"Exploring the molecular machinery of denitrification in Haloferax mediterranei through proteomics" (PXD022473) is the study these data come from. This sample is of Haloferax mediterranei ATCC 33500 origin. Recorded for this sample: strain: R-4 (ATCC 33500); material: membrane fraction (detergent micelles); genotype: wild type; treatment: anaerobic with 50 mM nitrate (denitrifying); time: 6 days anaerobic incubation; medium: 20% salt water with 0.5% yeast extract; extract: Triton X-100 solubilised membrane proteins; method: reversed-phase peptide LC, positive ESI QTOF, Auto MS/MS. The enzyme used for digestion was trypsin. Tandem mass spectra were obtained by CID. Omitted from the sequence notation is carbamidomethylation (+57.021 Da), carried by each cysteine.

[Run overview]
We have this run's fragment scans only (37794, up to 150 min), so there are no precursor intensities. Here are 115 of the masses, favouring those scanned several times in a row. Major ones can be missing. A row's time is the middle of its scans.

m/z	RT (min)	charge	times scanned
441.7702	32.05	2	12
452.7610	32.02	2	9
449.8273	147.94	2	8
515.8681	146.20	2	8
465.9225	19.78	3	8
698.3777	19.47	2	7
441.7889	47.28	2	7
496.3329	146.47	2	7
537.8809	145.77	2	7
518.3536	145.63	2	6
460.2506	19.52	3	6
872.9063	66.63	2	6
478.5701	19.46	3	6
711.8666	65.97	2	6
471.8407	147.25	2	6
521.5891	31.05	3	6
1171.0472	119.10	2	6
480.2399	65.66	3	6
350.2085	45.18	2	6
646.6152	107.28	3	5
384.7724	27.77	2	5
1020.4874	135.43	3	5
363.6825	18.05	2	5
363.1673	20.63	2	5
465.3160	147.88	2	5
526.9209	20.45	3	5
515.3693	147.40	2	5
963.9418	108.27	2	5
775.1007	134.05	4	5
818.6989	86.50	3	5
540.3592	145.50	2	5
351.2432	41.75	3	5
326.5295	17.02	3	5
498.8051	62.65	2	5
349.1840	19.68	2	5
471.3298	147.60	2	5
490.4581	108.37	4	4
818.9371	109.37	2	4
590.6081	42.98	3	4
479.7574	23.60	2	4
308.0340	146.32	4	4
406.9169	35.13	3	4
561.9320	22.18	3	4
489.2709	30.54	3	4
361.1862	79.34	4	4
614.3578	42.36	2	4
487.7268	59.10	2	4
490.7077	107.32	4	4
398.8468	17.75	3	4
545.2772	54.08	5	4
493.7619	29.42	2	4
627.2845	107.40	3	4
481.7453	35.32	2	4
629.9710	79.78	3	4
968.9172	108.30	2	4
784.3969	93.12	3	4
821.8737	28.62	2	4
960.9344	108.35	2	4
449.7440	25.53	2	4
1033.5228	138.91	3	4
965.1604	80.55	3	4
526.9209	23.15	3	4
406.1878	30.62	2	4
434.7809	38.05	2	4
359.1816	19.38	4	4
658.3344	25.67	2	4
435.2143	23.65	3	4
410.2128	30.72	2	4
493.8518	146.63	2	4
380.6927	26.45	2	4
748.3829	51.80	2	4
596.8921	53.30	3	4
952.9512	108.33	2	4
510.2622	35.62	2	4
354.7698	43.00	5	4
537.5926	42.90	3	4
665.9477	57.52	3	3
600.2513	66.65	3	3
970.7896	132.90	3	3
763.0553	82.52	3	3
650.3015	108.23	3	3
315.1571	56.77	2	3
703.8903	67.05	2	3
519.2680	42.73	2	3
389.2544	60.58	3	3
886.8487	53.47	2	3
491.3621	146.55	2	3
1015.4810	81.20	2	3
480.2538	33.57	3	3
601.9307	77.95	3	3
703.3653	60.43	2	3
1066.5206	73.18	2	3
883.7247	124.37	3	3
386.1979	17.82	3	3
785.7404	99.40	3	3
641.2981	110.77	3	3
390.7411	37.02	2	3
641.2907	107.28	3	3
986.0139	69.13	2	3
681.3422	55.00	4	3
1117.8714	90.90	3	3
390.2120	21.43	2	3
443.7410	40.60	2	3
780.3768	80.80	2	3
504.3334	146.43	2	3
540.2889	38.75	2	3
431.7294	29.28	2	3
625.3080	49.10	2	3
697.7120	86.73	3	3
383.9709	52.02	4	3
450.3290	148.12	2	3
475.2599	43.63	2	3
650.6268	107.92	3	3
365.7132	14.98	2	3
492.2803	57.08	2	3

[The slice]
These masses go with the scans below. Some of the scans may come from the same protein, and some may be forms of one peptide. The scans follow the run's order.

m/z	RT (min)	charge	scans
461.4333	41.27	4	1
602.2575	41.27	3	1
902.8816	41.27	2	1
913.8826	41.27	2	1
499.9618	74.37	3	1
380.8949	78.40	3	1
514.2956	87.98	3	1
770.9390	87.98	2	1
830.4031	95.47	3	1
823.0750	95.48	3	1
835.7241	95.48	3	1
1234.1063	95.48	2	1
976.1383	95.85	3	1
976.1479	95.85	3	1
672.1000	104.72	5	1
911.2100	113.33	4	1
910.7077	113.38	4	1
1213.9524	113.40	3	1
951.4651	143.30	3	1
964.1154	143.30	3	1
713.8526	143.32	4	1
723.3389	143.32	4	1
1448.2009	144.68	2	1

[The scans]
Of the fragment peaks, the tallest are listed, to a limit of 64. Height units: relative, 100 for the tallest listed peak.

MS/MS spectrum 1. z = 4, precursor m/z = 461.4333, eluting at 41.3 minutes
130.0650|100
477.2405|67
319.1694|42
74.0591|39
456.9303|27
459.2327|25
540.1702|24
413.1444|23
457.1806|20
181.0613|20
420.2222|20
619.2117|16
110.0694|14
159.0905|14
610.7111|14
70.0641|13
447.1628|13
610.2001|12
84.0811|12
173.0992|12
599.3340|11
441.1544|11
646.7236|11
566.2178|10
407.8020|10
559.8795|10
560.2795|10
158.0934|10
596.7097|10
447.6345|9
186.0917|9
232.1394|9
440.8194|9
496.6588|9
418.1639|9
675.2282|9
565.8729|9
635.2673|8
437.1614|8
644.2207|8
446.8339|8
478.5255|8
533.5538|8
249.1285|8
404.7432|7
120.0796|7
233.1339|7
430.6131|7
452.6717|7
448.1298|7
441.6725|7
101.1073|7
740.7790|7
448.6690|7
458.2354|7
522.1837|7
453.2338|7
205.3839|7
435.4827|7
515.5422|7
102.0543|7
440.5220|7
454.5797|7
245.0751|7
Fragment ions: 232.14 = y2 +GR | 319.17 = y3 +S | 420.22 = y4 +T | 477.24 = y5 +G | 533.55 = y14^3 | 245.08 = b2 +DE | 447.63 = b7^2 | 540.17 = b9^2 +GQ | 158.09 = y1-NH3 | 459.23 = y5-H2O | 560.28 = y6-H2O | 675.23 = b11-NH3^2 | 456.93 = parent-H2O^4 | 457.18 = parent-NH3^4 | 70.06 = immonium P | 74.06 = immonium T | 102.05 = immonium E | 110.07 = immonium H | 120.08 = immonium F | 159.09 = immonium W
Suggested sequence: DEFHDPDGQWTGTSGR and a calcium ion in place of two protons (+37.947 Da), position not fixed by the fragments
Estimated probability: 40%
Other candidates: nothing close
Protein: ABC-type iron(III) transport system,substrate-binding protein (sfuA, I3R5I9), if the peptide is right

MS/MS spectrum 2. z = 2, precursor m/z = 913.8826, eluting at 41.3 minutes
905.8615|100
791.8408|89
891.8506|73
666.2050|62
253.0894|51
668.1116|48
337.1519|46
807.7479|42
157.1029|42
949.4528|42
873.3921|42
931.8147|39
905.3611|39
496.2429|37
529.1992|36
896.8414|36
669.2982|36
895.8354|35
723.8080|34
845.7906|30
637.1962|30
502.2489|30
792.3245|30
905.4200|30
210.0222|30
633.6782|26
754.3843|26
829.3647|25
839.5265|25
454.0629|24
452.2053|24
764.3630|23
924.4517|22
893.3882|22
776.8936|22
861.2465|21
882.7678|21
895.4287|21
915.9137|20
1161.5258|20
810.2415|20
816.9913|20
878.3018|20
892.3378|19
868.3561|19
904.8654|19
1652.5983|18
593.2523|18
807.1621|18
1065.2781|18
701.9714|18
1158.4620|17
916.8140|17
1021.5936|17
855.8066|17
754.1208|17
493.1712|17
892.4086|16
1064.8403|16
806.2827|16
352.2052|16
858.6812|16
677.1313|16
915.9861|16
Fragment ions: 764.36 = y7 | 949.45 = y9 +GQ | 1161.53 = y11 +PD | 791.84 = y14^2 +FHD[Cation:Na] | 529.20 = b4 | 666.21 = b5 +D[Cation:Na] | 878.30 = b7 +PD | 1652.60 = b15 | 904.87 = parent-H2O^2 | 905.36 = parent-NH3^2
Suggested sequence: DEFHDPDGQWTGTSGR with a sodium ion in place of a proton (+21.982 Da) (unlocalised)
Estimated probability: 40%
Other candidates: nothing close
Protein: ABC-type iron(III) transport system,substrate-binding protein (sfuA, I3R5I9), if the peptide is right

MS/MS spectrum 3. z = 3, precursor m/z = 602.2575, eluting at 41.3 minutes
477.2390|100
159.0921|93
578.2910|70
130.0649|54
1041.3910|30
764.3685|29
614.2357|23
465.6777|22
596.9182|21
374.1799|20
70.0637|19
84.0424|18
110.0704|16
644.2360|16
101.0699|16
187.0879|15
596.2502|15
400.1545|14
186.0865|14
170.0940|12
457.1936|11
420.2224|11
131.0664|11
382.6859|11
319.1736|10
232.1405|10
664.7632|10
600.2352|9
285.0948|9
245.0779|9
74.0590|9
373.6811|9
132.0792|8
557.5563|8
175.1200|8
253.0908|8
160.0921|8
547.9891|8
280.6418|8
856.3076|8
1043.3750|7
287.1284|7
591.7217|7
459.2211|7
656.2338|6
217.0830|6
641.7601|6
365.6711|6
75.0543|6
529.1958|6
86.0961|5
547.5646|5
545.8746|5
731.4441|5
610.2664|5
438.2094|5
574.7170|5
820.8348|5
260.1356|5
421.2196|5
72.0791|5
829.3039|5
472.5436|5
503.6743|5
Fragment ions: 175.12 = y1 +R | 232.14 = y2 +G | 319.17 = y3 +S | 160.09 = y3^2 | 420.22 = y4 +T | 477.24 = y5 +G | 578.29 = y6 +T | 764.37 = y7 +W | 382.69 = y7^2 | 245.08 = b2 +DE | 529.20 = b4 +FH | 644.24 = b5 +D | 856.31 = b7 +PD | 1041.39 = b9 +GQ | 614.24 = b10^2 +W | 664.76 = b11^2 +T | 280.64 = y6-H2O^2 | 373.68 = y7-H2O^2 | 374.18 = y7-NH3^2 | 438.21 = y8-NH3^2 | 217.08 = a2 | 596.25 = parent-H2O^3 | 186.09 = int. GQ | 253.09 = int. HD | 70.06 = immonium P | 74.06 = immonium T | 101.07 = immonium Q | 110.07 = immonium H | 159.09 = immonium W
Suggested sequence: DEFHDPDGQWTGTSGR
Estimated probability: 99%
Other candidates: nothing close
Protein: ABC-type iron(III) transport system,substrate-binding protein (sfuA, I3R5I9)

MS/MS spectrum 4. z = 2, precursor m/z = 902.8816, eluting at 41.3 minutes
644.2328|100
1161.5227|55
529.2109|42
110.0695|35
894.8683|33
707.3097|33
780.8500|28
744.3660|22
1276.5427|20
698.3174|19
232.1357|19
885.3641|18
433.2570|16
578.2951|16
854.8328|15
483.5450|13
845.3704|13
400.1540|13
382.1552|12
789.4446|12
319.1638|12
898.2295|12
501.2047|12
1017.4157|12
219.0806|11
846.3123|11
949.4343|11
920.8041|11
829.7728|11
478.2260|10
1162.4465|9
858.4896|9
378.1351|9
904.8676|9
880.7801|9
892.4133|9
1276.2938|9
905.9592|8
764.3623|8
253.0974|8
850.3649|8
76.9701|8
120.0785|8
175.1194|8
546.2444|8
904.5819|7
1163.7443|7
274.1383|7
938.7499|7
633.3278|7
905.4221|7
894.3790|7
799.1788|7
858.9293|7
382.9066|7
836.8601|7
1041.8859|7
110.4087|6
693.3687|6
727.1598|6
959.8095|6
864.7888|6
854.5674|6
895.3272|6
Same neutral mass as scan 3, at another charge and at about the same time. Shared peaks include that scan's b5, y1, y6 and y7.
Fragment ions: 175.12 = y1 +R | 578.30 = y6 | 764.36 = y7 +W | 892.41 = y8 +Q | 949.43 = y9 +G | 1161.52 = y11 +PD | 1276.54 = y12 +D | 707.31 = y13^2 +H | 780.85 = y14^2 +F | 845.37 = y15^2 +E | 529.21 = b4 | 644.23 = b5 +D | 698.32 = y13-H2O^2 | 836.86 = y15-NH3^2 | 895.33 = b8-H2O | 894.38 = parent-NH3^2 | 110.07 = immonium H | 120.08 = immonium F
Suggested sequence: DEFHDPDGQWTGTSGR
Estimated probability: 99%
Other candidates: nothing close
Protein: ABC-type iron(III) transport system,substrate-binding protein (sfuA, I3R5I9)

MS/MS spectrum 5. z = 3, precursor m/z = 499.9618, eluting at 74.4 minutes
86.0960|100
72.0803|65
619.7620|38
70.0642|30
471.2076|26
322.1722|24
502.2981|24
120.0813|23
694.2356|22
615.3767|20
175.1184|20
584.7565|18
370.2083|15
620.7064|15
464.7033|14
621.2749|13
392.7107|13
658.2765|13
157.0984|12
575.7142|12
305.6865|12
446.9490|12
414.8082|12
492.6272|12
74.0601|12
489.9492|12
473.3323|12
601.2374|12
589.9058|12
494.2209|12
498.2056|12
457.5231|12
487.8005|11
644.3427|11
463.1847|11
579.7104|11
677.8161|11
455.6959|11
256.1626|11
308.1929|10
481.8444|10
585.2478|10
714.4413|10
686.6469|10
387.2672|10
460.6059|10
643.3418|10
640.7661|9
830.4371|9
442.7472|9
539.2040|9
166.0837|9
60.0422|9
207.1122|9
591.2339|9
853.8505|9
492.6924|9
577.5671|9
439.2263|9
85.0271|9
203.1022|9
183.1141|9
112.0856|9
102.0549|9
Fragment ions: 175.12 = y1 +R | 387.27 = y3 +LV | 502.30 = y4 +D | 615.38 = y5 +L | 308.19 = y5^2 | 714.44 = y6 +V | 392.71 = b7^2 | 74.06 = a1 | 70.06 = immonium P | 72.08 = immonium V | 86.10 = immonium L/I | 102.05 = immonium E | 112.09 = immonium R-NH3
Suggested sequence: TQKLPSEVLDLVR
Estimated probability: 90%
Other candidates: nothing close
Protein: ABC-type iron(III) transport system,substrate-binding protein (sfuA, I3R5I9)

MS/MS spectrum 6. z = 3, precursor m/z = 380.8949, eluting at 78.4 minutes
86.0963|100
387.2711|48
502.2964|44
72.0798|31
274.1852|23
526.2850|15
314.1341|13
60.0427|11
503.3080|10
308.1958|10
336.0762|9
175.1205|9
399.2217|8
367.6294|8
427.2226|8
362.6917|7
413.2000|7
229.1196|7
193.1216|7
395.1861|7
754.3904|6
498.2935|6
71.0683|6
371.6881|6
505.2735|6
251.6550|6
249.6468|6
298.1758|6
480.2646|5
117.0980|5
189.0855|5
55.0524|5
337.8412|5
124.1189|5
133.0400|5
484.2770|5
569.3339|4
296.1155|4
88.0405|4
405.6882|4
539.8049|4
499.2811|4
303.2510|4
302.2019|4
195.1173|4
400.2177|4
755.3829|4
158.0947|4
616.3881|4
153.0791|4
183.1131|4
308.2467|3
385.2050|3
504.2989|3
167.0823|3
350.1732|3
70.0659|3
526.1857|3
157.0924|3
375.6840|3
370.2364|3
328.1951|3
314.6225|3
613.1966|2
Relative to scan 5, the neutral mass is about 357.20 Da lighter. The peaks in common include scan 5's y1, y3, y4 and y5^2.
Fragment ions: 175.12 = y1 +R | 274.19 = y2 +V | 387.27 = y3 +L | 502.30 = y4 +D | 251.66 = y4^2 | 308.20 = y5^2 +L | 298.18 = b3 +LPS | 427.22 = b4 +E | 526.29 = b5 +V | 754.39 = b7 +LD | 158.09 = y1-NH3 | 399.22 = a4 | 498.29 = a5 | 229.12 = int. EV | 314.13 = int. PSE | 413.20 = int. PSEV | 70.07 = immonium P | 72.08 = immonium V | 86.10 = immonium L/I | 88.04 = immonium D
Suggested sequence: LPSEVLDLVR
Estimated probability: 99%
Other candidates: nothing close
Protein: ABC-type iron(III) transport system,substrate-binding protein (sfuA, I3R5I9)

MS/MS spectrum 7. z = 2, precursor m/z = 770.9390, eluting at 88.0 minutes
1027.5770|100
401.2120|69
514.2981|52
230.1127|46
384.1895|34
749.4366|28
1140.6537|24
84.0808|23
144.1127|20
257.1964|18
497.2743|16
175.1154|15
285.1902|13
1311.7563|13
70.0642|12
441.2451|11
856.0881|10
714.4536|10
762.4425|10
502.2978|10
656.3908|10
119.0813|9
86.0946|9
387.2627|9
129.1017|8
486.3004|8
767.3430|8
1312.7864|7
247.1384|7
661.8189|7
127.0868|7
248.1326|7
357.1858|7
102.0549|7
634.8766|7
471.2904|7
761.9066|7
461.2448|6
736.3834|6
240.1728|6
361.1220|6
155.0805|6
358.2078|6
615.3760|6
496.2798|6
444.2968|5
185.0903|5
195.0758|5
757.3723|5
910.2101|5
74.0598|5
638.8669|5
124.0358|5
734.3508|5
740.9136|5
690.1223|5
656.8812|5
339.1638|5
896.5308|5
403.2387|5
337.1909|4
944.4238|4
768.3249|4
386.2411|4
Relative to scan 5, this peptide measures about 43.00 Da heavier. Recurring here: scan 5's y4, y5 and y6.
Fragment ions: 502.30 = y4 | 615.38 = y5 +L | 714.45 = y6 +V | 1027.58 = y9 +PSE | 1140.65 = y10 +L | 1311.76 = y11 +K[Carbamyl] | 656.39 = y11^2 | 230.11 = b2 +TQ | 401.21 = b3 +K[Carbamyl] | 514.30 = b4 +L | 384.19 = b3-NH3 | 496.28 = b4-H2O | 497.27 = b4-NH3 | 74.06 = a1 | 486.30 = a4 | 185.09 = int. PS | 257.20 = int. K[Carbamyl]L-CO | 285.19 = int. K[Carbamyl]L | 70.06 = immonium P | 86.09 = immonium L/I | 102.05 = immonium E
Suggested sequence: TQK[Carbamyl]LPSEVLDLVR
Estimated probability: 90%
Other candidates: nothing close
Protein: ABC-type iron(III) transport system,substrate-binding protein (sfuA, I3R5I9)

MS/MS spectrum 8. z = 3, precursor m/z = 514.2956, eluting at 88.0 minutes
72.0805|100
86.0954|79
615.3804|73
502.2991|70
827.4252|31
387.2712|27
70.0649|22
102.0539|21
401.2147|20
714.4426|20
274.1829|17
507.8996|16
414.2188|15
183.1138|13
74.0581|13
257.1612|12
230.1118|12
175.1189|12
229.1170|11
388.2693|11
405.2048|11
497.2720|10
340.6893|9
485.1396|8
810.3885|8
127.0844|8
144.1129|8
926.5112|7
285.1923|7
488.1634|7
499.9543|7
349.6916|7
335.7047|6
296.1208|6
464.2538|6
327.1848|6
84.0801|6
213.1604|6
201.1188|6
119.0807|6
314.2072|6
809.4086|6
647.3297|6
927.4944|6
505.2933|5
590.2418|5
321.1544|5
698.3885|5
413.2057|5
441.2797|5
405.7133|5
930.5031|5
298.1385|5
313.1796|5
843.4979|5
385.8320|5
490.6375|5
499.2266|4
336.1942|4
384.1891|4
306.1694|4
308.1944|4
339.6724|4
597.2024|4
Same neutral mass as scan 7, in a different charge state and at about the same time. The peaks in common include that scan's b2, b3, y4, y5 and y6.
Fragment ions: 175.12 = y1 +R | 274.18 = y2 +V | 387.27 = y3 +L | 502.30 = y4 +D | 615.38 = y5 +L | 308.19 = y5^2 | 714.44 = y6 +V | 843.50 = y7 +E | 230.11 = b2 +TQ | 401.21 = b3 +K[Carbamyl] | 698.39 = b6 +LPS | 349.69 = b6^2 | 827.43 = b7 +E | 414.22 = b7^2 | 926.51 = b8 +V | 257.16 = y2-NH3 | 505.29 = y9-H2O^2 | 384.19 = b3-NH3 | 497.27 = b4-NH3 | 340.69 = b6-H2O^2 | 809.41 = b7-H2O | 810.39 = b7-NH3 | 405.20 = b7-H2O^2 | 213.16 = int. VL | 229.12 = int. EV | 285.19 = int. K[Carbamyl]L | 413.21 = int. PSEV | 70.06 = immonium P | 72.08 = immonium V | 86.10 = immonium L/I | 102.05 = immonium E
Suggested sequence: TQK[Carbamyl]LPSEVLDLVR
Estimated probability: 55%
Other candidates: [Carbamyl]-TQKLPSEVLDLVR, probability 35%
Same sequence; the site is what is uncertain.
Protein: ABC-type iron(III) transport system,substrate-binding protein (sfuA, I3R5I9)

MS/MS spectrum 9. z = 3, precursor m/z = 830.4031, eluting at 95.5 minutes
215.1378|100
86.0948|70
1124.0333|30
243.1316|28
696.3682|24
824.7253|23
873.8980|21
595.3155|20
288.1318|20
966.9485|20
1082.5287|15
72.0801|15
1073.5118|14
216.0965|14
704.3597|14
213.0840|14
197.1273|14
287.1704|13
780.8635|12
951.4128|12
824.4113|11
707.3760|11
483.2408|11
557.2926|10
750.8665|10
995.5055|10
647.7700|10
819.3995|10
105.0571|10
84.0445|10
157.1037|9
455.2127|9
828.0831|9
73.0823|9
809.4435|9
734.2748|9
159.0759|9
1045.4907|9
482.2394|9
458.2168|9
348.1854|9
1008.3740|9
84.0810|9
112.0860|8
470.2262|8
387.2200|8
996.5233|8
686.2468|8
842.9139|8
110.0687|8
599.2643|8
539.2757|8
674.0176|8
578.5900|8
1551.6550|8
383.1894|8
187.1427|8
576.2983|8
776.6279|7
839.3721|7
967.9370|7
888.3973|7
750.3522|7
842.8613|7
Fragment ions: 482.24 = y4 | 595.32 = y5 +L | 696.37 = y6 +T | 809.44 = y7 +L | 995.51 = y9 +GE | 1082.53 = y10 +S | 780.86 = y14^2 | 873.90 = y16^2 +AD | 966.95 = y18^2 +SV | 1073.51 = y21^2 +GGV | 1124.03 = y22^2 +T | 243.13 = b2 +EI | 458.22 = b5 +TGG | 557.29 = b6 +V | 383.19 = b4-H2O | 539.28 = b6-H2O | 215.14 = a2 | 824.41 = parent-H2O^3 | 824.73 = parent-NH3^3 | 159.08 = int. TG | 216.10 = int. TGG | 72.08 = immonium V | 84.04 = immonium E-H2O | 86.09 = immonium L/I | 112.09 = immonium R-NH3
Suggested sequence: EITGGVSVADMPDLSGELTLYSGR, carrying a sodium ion in place of a proton (+21.982 Da) at an undetermined site
Estimated probability: 90%
Other candidates: nothing close
Protein: ABC-type iron(III) transport system,substrate-binding protein (sfuA, I3R5I9)

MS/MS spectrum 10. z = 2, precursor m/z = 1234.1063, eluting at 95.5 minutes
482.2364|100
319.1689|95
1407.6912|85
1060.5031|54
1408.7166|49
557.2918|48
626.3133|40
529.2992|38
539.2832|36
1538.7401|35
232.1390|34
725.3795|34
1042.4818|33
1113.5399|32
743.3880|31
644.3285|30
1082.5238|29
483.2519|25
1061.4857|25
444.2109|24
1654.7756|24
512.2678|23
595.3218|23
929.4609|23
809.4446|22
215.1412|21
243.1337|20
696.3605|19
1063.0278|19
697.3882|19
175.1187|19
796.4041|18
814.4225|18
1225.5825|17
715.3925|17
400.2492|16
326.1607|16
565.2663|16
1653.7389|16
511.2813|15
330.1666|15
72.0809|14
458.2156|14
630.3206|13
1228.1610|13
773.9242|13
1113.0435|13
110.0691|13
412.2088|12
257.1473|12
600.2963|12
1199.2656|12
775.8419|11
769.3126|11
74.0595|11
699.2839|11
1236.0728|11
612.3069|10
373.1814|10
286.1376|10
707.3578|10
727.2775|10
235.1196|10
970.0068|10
Against scan 9, this peptide measures about 21.99 Da lighter. The peaks in common include scan 9's b2, b5, b6, y4, y5, y6 and y7. Shifted by that mass, divided by the ion's charge: scan 9's y22^2 to 1113.04.
Fragment ions: 175.12 = y1 +R | 232.14 = y2 +G | 319.17 = y3 +S | 482.24 = y4 +Y | 595.32 = y5 +L | 696.36 = y6 +T | 809.44 = y7 +L | 1407.69 = y13 | 1538.74 = y14 +M | 1113.04 = y22^2 | 243.13 = b2 +EI | 458.22 = b5 +TGG | 557.29 = b6 +V | 644.33 = b7 +S | 743.39 = b8 +V | 814.42 = b9 +A | 929.46 = b10 +D | 1060.50 = b11 +M | 539.28 = b6-H2O | 626.31 = b7-H2O | 725.38 = b8-H2O | 796.40 = b9-H2O | 1042.48 = b11-H2O | 215.14 = a2 | 529.30 = a6 | 715.39 = a8 | 1225.58 = parent-NH3^2 | 286.14 = int. VAD | 72.08 = immonium V | 74.06 = immonium T | 1113.54 = y22^2 isotope
Suggested sequence: EITGGVSVADMPDLSGELTLYSGR
Estimated probability: 99%
Other candidates: nothing close
Protein: ABC-type iron(III) transport system,substrate-binding protein (sfuA, I3R5I9)

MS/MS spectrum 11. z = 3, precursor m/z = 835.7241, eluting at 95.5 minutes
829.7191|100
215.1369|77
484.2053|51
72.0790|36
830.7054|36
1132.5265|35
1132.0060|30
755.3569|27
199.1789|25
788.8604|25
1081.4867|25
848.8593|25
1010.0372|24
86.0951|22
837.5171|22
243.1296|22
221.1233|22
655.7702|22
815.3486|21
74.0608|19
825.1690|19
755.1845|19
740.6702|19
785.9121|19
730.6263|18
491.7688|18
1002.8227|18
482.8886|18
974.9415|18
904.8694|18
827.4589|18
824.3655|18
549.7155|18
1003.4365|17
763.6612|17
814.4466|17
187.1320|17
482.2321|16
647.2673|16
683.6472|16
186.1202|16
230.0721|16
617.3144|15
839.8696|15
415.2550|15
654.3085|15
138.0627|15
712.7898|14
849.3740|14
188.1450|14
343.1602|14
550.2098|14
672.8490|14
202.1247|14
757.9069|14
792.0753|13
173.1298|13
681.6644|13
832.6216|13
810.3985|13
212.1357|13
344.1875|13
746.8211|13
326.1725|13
Fragment ions: no ion series assigned
Suggested sequence: no reliable match

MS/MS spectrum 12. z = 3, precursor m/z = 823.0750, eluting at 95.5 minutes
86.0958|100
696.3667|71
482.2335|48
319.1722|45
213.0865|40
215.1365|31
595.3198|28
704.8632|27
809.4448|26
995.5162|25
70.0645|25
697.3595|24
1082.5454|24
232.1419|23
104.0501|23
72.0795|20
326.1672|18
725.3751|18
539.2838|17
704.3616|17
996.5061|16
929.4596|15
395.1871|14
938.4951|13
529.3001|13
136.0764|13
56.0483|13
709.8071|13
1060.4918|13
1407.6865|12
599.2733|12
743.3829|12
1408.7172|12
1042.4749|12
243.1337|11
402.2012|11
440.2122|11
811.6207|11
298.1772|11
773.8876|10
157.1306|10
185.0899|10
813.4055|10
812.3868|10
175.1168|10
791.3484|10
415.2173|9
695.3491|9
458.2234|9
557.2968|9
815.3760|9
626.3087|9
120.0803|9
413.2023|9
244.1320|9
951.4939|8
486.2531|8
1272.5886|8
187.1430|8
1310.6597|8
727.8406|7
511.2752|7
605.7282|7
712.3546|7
Same neutral mass as scan 10, in a different charge state and at about the same time. Shared peaks include scan 10's y1, y2, y3, y4, y5, y6, y7 and y13.
Fragment ions: 175.12 = y1 +R | 232.14 = y2 +G | 319.17 = y3 +S | 482.23 = y4 +Y | 595.32 = y5 +L | 696.37 = y6 +T | 809.44 = y7 +L | 938.50 = y8 +E | 995.52 = y9 +G | 1082.55 = y10 +S | 1310.66 = y12 +DL | 1407.69 = y13 +P | 704.36 = y13^2 | 243.13 = b2 +EI | 458.22 = b5 +TGG | 557.30 = b6 +V | 743.38 = b8 +SV | 929.46 = b10 +AD | 1060.49 = b11 +M | 1272.59 = b13 +PD | 695.35 = y13-H2O^2 | 996.51 = y19-H2O^2 | 326.17 = b3-H2O | 440.21 = b5-H2O | 539.28 = b6-H2O | 626.31 = b7-H2O | 725.38 = b8-H2O | 1042.47 = b11-H2O | 215.14 = a2 | 529.30 = a6 | 185.09 = int. PD-CO | 213.09 = int. PD | 413.20 = int. PDLS | 70.06 = immonium P | 72.08 = immonium V | 86.10 = immonium L/I | 104.05 = immonium M | 136.08 = immonium Y | 704.86 = y13^2 isotope
Suggested sequence: EITGGVSVADMPDLSGELTLYSGR
Estimated probability: 99%
Other candidates: nothing close
Protein: ABC-type iron(III) transport system,substrate-binding protein (sfuA, I3R5I9)

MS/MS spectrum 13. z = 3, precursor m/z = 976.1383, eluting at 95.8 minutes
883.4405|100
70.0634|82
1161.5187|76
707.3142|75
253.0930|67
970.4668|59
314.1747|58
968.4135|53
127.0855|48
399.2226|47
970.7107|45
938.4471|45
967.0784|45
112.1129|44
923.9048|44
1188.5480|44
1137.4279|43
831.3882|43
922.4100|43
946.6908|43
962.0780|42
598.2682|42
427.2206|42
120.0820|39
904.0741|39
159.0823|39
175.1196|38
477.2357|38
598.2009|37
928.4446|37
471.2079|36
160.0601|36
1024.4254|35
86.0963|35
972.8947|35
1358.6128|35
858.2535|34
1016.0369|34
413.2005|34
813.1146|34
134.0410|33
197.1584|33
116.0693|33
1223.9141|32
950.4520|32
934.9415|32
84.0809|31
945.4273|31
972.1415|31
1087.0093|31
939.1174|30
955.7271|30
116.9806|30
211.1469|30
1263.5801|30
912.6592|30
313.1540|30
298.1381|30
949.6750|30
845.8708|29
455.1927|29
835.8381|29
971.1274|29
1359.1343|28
Against scan 4, this peptide measures about 1121.64 Da heavier. Shared peaks include scan 4's y1, y11 and y13^2.
Fragment ions: 175.12 = y1 +R | 477.24 = y5 | 1161.52 = y11 | 707.31 = y13^2 +HD | 1087.01 = y19^2 | 1358.61 = y24^2 | 938.45 = y25^3 +P | 211.15 = b2 +LP | 427.22 = b4 +SE | 883.44 = b15^2 | 399.22 = a4 | 970.47 = parent-NH3^3 | 70.06 = immonium P | 86.10 = immonium L/I | 120.08 = immonium F
Suggested sequence: LPSEVLDLVRDEFHDPDGQWTGTSGR
Estimated probability: 90%
Other candidates: nothing close
Protein: ABC-type iron(III) transport system,substrate-binding protein (sfuA, I3R5I9)

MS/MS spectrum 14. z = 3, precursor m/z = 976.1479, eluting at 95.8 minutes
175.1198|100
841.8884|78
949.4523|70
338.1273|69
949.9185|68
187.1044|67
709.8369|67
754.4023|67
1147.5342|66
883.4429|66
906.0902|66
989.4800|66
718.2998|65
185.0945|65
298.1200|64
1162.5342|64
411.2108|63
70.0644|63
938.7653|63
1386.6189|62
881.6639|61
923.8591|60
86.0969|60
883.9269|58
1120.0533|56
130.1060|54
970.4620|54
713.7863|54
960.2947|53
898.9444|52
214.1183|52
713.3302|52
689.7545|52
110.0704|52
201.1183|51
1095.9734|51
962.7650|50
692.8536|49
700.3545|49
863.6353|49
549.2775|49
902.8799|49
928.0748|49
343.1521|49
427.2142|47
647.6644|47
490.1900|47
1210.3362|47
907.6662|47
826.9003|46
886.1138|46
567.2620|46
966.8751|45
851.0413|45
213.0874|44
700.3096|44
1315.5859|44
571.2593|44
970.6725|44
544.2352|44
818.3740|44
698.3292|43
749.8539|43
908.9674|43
Same precursor as scan 13 and at about the same time. The peaks in common include that scan's b4, b15^2 and y1.
Fragment ions: 175.12 = y1 +R | 949.45 = y9 | 902.88 = y16^2 | 906.09 = y24^3 | 427.21 = b4 | 754.40 = b7 +VLD | 883.44 = b15^2 | 989.48 = b17^2 +PD | 970.46 = parent-NH3^3 | 70.06 = immonium P | 86.10 = immonium L/I | 110.07 = immonium H
Suggested sequence: LPSEVLDLVRDEFHDPDGQWTGTSGR
Estimated probability: 60%
Other candidates: nothing close
Protein: ABC-type iron(III) transport system,substrate-binding protein (sfuA, I3R5I9), if the peptide is right

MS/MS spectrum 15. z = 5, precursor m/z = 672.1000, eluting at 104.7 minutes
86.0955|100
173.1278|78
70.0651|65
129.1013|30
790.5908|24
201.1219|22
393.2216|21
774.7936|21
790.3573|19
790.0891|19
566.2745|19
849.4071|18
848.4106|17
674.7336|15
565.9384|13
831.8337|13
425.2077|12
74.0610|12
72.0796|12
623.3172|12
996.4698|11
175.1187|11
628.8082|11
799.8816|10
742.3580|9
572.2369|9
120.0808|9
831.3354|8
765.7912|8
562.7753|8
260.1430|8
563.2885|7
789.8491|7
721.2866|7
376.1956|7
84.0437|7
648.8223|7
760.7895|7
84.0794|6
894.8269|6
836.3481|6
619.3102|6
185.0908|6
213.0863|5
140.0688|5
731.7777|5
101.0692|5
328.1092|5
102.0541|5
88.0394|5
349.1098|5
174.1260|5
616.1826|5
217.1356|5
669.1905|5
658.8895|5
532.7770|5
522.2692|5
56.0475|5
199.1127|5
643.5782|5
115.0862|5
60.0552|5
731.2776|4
Fragment ions: 175.12 = y1 +R | 393.22 = y3 +AF | 522.27 = y4 +E | 623.32 = y5 +T | 849.41 = y7 +PE | 425.21 = y7^2 | 996.47 = y8 +F | 742.36 = y12^2 | 799.88 = y13^2 +D | 848.41 = y14^2 +P | 565.94 = y14^3 | 201.12 = b2 +TV | 376.20 = y3-NH3 | 619.31 = y10-H2O^2 | 74.06 = a1 | 173.13 = a2 | 185.09 = int. PD-CO | 213.09 = int. PD | 260.14 = int. MK | 572.24 = int. PDDIM | 70.07 = immonium P | 72.08 = immonium V | 84.04 = immonium E-H2O | 84.08 = immonium K-NH3 | 86.10 = immonium L/I | 88.04 = immonium D | 101.07 = immonium Q | 102.05 = immonium E | 120.08 = immonium F | 566.27 = y14^3 isotope
Suggested sequence: TVPFNTDQFDESEIPDDIMKFPETEAFR and a calcium ion in place of two protons (+37.947 Da), position not fixed by the fragments
Estimated probability: 40%
Other candidates: nothing close
Protein: ABC-type iron(III) transport system,substrate-binding protein (sfuA, I3R5I9), if the peptide is right

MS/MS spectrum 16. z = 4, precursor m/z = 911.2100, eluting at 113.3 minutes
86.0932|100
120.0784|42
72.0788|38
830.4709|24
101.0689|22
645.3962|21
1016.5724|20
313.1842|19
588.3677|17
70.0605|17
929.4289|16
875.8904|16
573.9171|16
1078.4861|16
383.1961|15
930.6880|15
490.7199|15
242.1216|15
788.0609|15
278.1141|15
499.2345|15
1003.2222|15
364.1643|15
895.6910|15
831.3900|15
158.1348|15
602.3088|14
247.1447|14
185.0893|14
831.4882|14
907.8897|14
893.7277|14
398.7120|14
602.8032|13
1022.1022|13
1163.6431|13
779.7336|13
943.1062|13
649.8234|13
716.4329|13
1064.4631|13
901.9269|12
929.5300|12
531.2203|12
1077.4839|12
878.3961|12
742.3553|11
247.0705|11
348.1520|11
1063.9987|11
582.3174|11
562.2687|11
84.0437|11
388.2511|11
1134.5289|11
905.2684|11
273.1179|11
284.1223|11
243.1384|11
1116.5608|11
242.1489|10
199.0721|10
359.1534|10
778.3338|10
Fragment ions: 388.25 = y4 | 588.37 = y6 +SL | 645.40 = y7 +G | 716.43 = y8 +A | 830.47 = y9 +N | 929.53 = y10 +V | 1016.57 = y11 +S | 1163.64 = y12 +F | 582.32 = y12^2 | 278.11 = b2 +YN | 831.39 = b8-NH3 | 242.15 = int. LGA | 273.12 = int. NSA | 284.12 = int. PAD | 359.15 = int. QTE | 72.08 = immonium V | 84.04 = immonium E-H2O | 120.08 = immonium F
Suggested sequence: YNSAAELVNQIQTEGQNSPADVFFSVNAGSLGALK selected as M+2
Estimated probability: 75%
Other candidates: nothing close
Protein: ABC-type iron(III) transport system,substrate-binding protein (sfuA, I3R5I9), if the peptide is right

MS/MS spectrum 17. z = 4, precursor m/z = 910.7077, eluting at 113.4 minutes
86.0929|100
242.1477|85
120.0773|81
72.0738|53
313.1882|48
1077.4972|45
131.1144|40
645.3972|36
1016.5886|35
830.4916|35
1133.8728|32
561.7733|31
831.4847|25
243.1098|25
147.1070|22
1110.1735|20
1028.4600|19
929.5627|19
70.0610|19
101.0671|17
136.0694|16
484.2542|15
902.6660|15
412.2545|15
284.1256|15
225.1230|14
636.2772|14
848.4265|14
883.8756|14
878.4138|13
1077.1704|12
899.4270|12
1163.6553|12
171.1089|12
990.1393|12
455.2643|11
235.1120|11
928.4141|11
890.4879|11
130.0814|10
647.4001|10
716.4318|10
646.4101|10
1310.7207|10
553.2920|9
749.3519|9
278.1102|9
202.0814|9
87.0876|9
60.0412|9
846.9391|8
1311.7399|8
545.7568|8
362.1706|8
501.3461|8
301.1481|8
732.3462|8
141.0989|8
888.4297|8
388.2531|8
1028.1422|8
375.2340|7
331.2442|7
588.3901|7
Fragment ions: 388.25 = y4 | 501.35 = y5 +L | 645.40 = y7 +GS | 716.43 = y8 +A | 830.49 = y9 +N | 929.56 = y10 +V | 1016.59 = y11 +S | 1163.66 = y12 +F | 1310.72 = y13 +F | 846.94 = y17^2 | 890.49 = y18^2 +S | 278.11 = b2 +YN | 636.28 = b6 | 749.35 = b7 +L | 848.43 = b8 +V
Suggested sequence: YNSAAELVNQIQTEGQNSPADVFFSVNAGSLGALK
Estimated probability: 90%
Other candidates: nothing close
Protein: ABC-type iron(III) transport system,substrate-binding protein (sfuA, I3R5I9)

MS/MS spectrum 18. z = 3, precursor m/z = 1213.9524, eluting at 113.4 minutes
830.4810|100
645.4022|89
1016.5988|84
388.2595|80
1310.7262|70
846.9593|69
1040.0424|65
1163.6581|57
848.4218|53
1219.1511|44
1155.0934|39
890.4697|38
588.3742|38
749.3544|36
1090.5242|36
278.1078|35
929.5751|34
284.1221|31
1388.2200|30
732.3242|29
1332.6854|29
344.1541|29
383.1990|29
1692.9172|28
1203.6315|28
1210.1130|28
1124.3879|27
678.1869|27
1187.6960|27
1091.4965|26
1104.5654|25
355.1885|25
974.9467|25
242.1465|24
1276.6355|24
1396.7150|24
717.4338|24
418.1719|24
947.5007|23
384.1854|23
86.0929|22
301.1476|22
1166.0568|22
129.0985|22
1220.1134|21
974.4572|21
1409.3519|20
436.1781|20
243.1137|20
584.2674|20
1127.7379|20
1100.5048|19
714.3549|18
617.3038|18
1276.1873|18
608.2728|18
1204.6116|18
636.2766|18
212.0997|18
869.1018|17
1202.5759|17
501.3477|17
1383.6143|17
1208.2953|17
Same neutral mass as scan 17, at another charge and at about the same time. Shared peaks include that scan's y4, y5, y7, y9, y11, y12, y13 and y18^2.
Fragment ions: 388.26 = y4 | 501.35 = y5 +L | 588.37 = y6 +S | 645.40 = y7 +G | 830.48 = y9 +NA | 1016.60 = y11 +SV | 1163.66 = y12 +F | 1310.73 = y13 +F | 1692.92 = y17 | 846.96 = y17^2 | 890.47 = y18^2 +S | 947.50 = y19^2 +N | 1040.04 = y21^2 +GQ | 1104.57 = y22^2 +E | 1155.09 = y23^2 +T | 1396.72 = y27^2 | 636.28 = b6 | 749.35 = b7 +L | 848.42 = b8 +V | 1090.52 = b10 +NQ | 1203.63 = b11 +I | 1210.11 = y24-H2O^2 | 418.17 = b4-H2O | 732.32 = b7-NH3 | 608.27 = a6 | 243.11 = int. NQ | 383.20 = int. PADV
Suggested sequence: YNSAAELVNQIQTEGQNSPADVFFSVNAGSLGALK
Estimated probability: 90%
Other candidates: nothing close
Protein: ABC-type iron(III) transport system,substrate-binding protein (sfuA, I3R5I9)

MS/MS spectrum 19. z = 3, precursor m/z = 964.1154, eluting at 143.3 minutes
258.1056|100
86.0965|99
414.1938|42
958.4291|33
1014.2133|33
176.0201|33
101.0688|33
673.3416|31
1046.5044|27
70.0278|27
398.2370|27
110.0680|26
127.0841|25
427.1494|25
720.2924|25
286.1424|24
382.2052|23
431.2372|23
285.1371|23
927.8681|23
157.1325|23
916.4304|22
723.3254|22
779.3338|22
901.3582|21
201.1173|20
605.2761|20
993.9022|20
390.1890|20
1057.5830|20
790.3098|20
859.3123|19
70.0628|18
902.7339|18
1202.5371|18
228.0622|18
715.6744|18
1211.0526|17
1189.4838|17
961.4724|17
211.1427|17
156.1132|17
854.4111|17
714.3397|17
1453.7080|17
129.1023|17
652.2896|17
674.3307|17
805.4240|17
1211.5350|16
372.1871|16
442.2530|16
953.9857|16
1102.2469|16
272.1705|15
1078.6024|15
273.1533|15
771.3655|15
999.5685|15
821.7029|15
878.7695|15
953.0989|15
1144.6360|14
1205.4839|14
Fragment ions: 272.17 = y2 +PR | 673.34 = y10^2 | 1211.05 = y19^2 | 258.11 = b3 +GEA | 1202.54 = y19-NH3^2 | 958.43 = parent-NH3^3 | 286.14 = int. VGE | 70.06 = immonium P | 86.10 = immonium L/I
Suggested sequence: GEALVGELISFFEDYYDDFTIRPR with a calcium ion in place of two protons (+37.947 Da); the site is not settled
Estimated probability: 40%
Other candidates: nothing close
Protein: ABC-type iron(III) transport system,substrate-binding protein (sfuA, I3R5I9), if the peptide is right

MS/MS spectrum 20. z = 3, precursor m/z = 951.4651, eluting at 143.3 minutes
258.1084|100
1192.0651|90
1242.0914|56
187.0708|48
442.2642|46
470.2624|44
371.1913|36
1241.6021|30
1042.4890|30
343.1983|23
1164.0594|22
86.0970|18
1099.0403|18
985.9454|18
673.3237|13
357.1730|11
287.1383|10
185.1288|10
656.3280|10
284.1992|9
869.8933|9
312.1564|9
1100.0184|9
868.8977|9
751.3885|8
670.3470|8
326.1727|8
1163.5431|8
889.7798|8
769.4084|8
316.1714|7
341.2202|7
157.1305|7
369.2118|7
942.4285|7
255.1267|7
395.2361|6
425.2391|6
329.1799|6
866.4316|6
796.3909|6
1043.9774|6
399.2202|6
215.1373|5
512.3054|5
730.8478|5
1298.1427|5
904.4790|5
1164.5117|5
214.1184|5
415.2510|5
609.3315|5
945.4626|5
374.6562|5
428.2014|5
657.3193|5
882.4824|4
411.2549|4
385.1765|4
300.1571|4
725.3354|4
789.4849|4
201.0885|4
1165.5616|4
Fragment ions: 789.48 = y6 | 395.24 = y6^2 | 673.32 = y10^2 | 730.85 = y11^2 +D | 868.90 = y13^2 +FE | 942.43 = y14^2 +F | 985.95 = y15^2 +S | 1042.49 = y16^2 +I | 1099.04 = y17^2 +L | 1163.54 = y18^2 +E | 1192.07 = y19^2 +G | 1241.60 = y20^2 +V | 1298.14 = y21^2 +L | 187.07 = b2 +GE | 258.11 = b3 +A | 371.19 = b4 +L | 470.26 = b5 +V | 656.33 = b7 +GE | 769.41 = b8 +L | 882.48 = b9 +I | 1165.56 = y9-NH3 | 751.39 = b8-H2O | 343.20 = a4 | 442.26 = a5 | 945.46 = parent-H2O^3 | 185.13 = int. AL | 201.09 = int. EA | 215.14 = int. TI | 284.20 = int. ALV | 300.16 = int. GEL | 341.22 = int. ALVG | 399.22 = int. LVGE | 86.10 = immonium L/I
Suggested sequence: GEALVGELISFFEDYYDDFTIRPR
Estimated probability: 99%
Other candidates: nothing close
Protein: ABC-type iron(III) transport system,substrate-binding protein (sfuA, I3R5I9)

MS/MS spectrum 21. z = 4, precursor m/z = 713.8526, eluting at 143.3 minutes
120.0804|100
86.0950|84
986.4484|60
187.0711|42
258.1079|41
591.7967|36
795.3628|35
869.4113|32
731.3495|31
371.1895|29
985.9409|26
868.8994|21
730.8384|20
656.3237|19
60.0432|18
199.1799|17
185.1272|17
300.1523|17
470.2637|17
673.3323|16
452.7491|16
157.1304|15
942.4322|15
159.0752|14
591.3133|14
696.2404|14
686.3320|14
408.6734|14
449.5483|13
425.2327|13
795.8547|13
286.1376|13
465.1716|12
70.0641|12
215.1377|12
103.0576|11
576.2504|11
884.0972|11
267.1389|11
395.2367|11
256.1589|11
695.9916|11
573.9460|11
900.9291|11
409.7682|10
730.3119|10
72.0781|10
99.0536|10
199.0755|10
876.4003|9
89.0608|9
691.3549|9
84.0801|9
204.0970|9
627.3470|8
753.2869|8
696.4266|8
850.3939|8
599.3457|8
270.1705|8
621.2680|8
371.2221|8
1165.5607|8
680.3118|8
The same neutral mass as scan 20, in a different charge state and at about the same time. Shared peaks include scan 20's b5, b7, y6^2, y10^2, y11^2, y13^2, y14^2 and y15^2.
Fragment ions: 395.24 = y6^2 | 452.75 = y7^2 +D | 591.80 = y9^2 +YD | 673.33 = y10^2 +Y | 730.84 = y11^2 +D | 795.36 = y12^2 +E | 868.90 = y13^2 +F | 942.43 = y14^2 +F | 985.94 = y15^2 +S | 187.07 = b2 +GE | 258.11 = b3 +A | 371.19 = b4 +L | 470.26 = b5 +V | 656.32 = b7 +GE | 1165.56 = y9-NH3 | 159.08 = a2 | 185.13 = int. AL | 215.14 = int. TI | 286.14 = int. VGE | 300.15 = int. GEL | 60.04 = immonium S | 70.06 = immonium P | 72.08 = immonium V | 86.10 = immonium L/I | 120.08 = immonium F | 986.45 = y15^2 isotope
Suggested sequence: GEALVGELISFFEDYYDDFTIRPR
Estimated probability: 99%
Other candidates: nothing close
Protein: ABC-type iron(III) transport system,substrate-binding protein (sfuA, I3R5I9)

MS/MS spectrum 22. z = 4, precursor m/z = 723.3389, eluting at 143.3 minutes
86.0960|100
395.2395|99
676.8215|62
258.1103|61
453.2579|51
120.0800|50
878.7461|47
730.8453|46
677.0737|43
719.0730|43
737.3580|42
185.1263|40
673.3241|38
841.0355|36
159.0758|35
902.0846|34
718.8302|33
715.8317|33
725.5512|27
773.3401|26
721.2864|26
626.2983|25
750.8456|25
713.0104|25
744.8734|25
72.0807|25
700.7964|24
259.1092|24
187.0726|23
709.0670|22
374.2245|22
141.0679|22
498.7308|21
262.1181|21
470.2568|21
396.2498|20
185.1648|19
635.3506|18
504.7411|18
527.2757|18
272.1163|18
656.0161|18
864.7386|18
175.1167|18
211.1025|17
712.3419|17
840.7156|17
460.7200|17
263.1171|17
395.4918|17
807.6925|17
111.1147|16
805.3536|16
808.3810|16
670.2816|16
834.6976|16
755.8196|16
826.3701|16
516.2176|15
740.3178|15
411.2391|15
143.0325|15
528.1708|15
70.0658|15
Fragment ions: 175.12 = y1 +R | 395.24 = y6^2 | 673.32 = y10^2 | 730.85 = y11^2 +D | 807.69 = y19^3 | 840.72 = y20^3 +V | 902.08 = y22^3 +AL | 676.82 = y22^4 | 187.07 = b2 +GE | 258.11 = b3 +A | 470.26 = b5 +LV | 527.28 = b6 +G | 411.24 = y3-NH3 | 159.08 = a2 | 718.83 = parent-H2O^4 | 719.07 = parent-NH3^4 | 70.07 = immonium P | 72.08 = immonium V | 86.10 = immonium L/I | 120.08 = immonium F | 677.07 = y22^4 isotope
Suggested sequence: GEALVGELISFFEDYYDDFTIRPR with a calcium ion in place of two protons (+37.947 Da) (unlocalised)
Estimated probability: 40%
Other candidates: nothing close
Protein: ABC-type iron(III) transport system,substrate-binding protein (sfuA, I3R5I9), if the peptide is right

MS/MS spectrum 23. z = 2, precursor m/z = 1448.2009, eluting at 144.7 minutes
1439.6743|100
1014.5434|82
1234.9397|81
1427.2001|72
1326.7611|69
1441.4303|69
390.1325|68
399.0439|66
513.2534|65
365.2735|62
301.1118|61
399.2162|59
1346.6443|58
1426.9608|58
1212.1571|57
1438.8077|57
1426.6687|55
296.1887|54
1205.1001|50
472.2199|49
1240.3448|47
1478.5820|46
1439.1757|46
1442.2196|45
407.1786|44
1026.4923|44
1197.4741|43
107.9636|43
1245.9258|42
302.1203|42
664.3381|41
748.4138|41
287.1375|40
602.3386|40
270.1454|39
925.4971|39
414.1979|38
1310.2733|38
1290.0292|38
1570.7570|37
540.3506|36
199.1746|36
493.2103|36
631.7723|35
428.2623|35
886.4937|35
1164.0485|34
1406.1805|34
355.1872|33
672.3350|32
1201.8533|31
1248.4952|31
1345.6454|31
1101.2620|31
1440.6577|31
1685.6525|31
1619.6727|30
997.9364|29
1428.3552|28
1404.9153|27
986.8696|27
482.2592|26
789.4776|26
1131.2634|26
Fragment ions: 789.48 = y6 | 1345.65 = y10 | 301.11 = b3 +[Carbamyl]-GEA | 414.20 = b4 +L | 925.50 = b9 | 886.49 = y7-H2O | 1439.18 = parent-H2O^2 | 1439.67 = parent-NH3^2
Suggested sequence: [Carbamyl]-GEALVGELISFFEDYYDDFTIRPR
Estimated probability: 35%
Other candidates: nothing close
Protein: ABC-type iron(III) transport system,substrate-binding protein (sfuA, I3R5I9), if the peptide is right

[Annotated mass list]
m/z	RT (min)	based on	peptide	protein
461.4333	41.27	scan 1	DEFHDPDGQWTGTSGR plus a calcium ion in place of two protons (+37.947 Da), site not determined (only a guess)	sfuA, if the peptide is right
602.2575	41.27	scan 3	DEFHDPDGQWTGTSGR	sfuA
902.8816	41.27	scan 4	DEFHDPDGQWTGTSGR	sfuA
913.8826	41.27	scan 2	DEFHDPDGQWTGTSGR with a sodium ion in place of a proton (+21.982 Da) (unlocalised) (only a guess)	sfuA, if the peptide is right
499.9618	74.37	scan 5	TQKLPSEVLDLVR	sfuA
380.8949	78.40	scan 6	LPSEVLDLVR	sfuA
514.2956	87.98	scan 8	TQK[Carbamyl]LPSEVLDLVR (site uncertain)	sfuA
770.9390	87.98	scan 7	TQK[Carbamyl]LPSEVLDLVR	sfuA
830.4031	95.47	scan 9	EITGGVSVADMPDLSGELTLYSGR, carrying a sodium ion in place of a proton (+21.982 Da) at an undetermined site	sfuA
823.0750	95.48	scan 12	EITGGVSVADMPDLSGELTLYSGR	sfuA
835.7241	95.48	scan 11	not assigned	-
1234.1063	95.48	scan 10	EITGGVSVADMPDLSGELTLYSGR	sfuA
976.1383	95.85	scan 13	LPSEVLDLVRDEFHDPDGQWTGTSGR	sfuA
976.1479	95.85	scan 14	LPSEVLDLVRDEFHDPDGQWTGTSGR (uncertain)	sfuA, if the peptide is right
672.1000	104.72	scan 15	TVPFNTDQFDESEIPDDIMKFPETEAFR with a calcium ion in place of two protons (+37.947 Da); the site is not settled (only a guess)	sfuA, if the peptide is right
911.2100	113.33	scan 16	YNSAAELVNQIQTEGQNSPADVFFSVNAGSLGALK selected as M+2 (uncertain)	sfuA, if the peptide is right
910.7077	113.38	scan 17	YNSAAELVNQIQTEGQNSPADVFFSVNAGSLGALK	sfuA
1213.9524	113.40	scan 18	YNSAAELVNQIQTEGQNSPADVFFSVNAGSLGALK	sfuA
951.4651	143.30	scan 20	GEALVGELISFFEDYYDDFTIRPR	sfuA
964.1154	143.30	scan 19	GEALVGELISFFEDYYDDFTIRPR + a calcium ion in place of two protons (+37.947 Da) (site open) (only a guess)	sfuA, if the peptide is right
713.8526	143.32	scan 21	GEALVGELISFFEDYYDDFTIRPR	sfuA
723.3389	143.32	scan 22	GEALVGELISFFEDYYDDFTIRPR and a calcium ion in place of two protons (+37.947 Da), position not fixed by the fragments (only a guess)	sfuA, if the peptide is right
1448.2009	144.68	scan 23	[Carbamyl]-GEALVGELISFFEDYYDDFTIRPR (only a guess)	sfuA, if the peptide is right

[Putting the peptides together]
- Scans 3, 4, 5, 6, 7, 8, 9, 10, 12, 13, 17, 18, 20 and 21: 7 peptides of ABC-type iron(III) transport system,substrate-binding protein (sfuA, I3R5I9). These scans cover residues 64-146 and 151-179 of its 387 residues. Scans 1, 2, 14, 15, 16, 19, 22 and 23 may belong here too.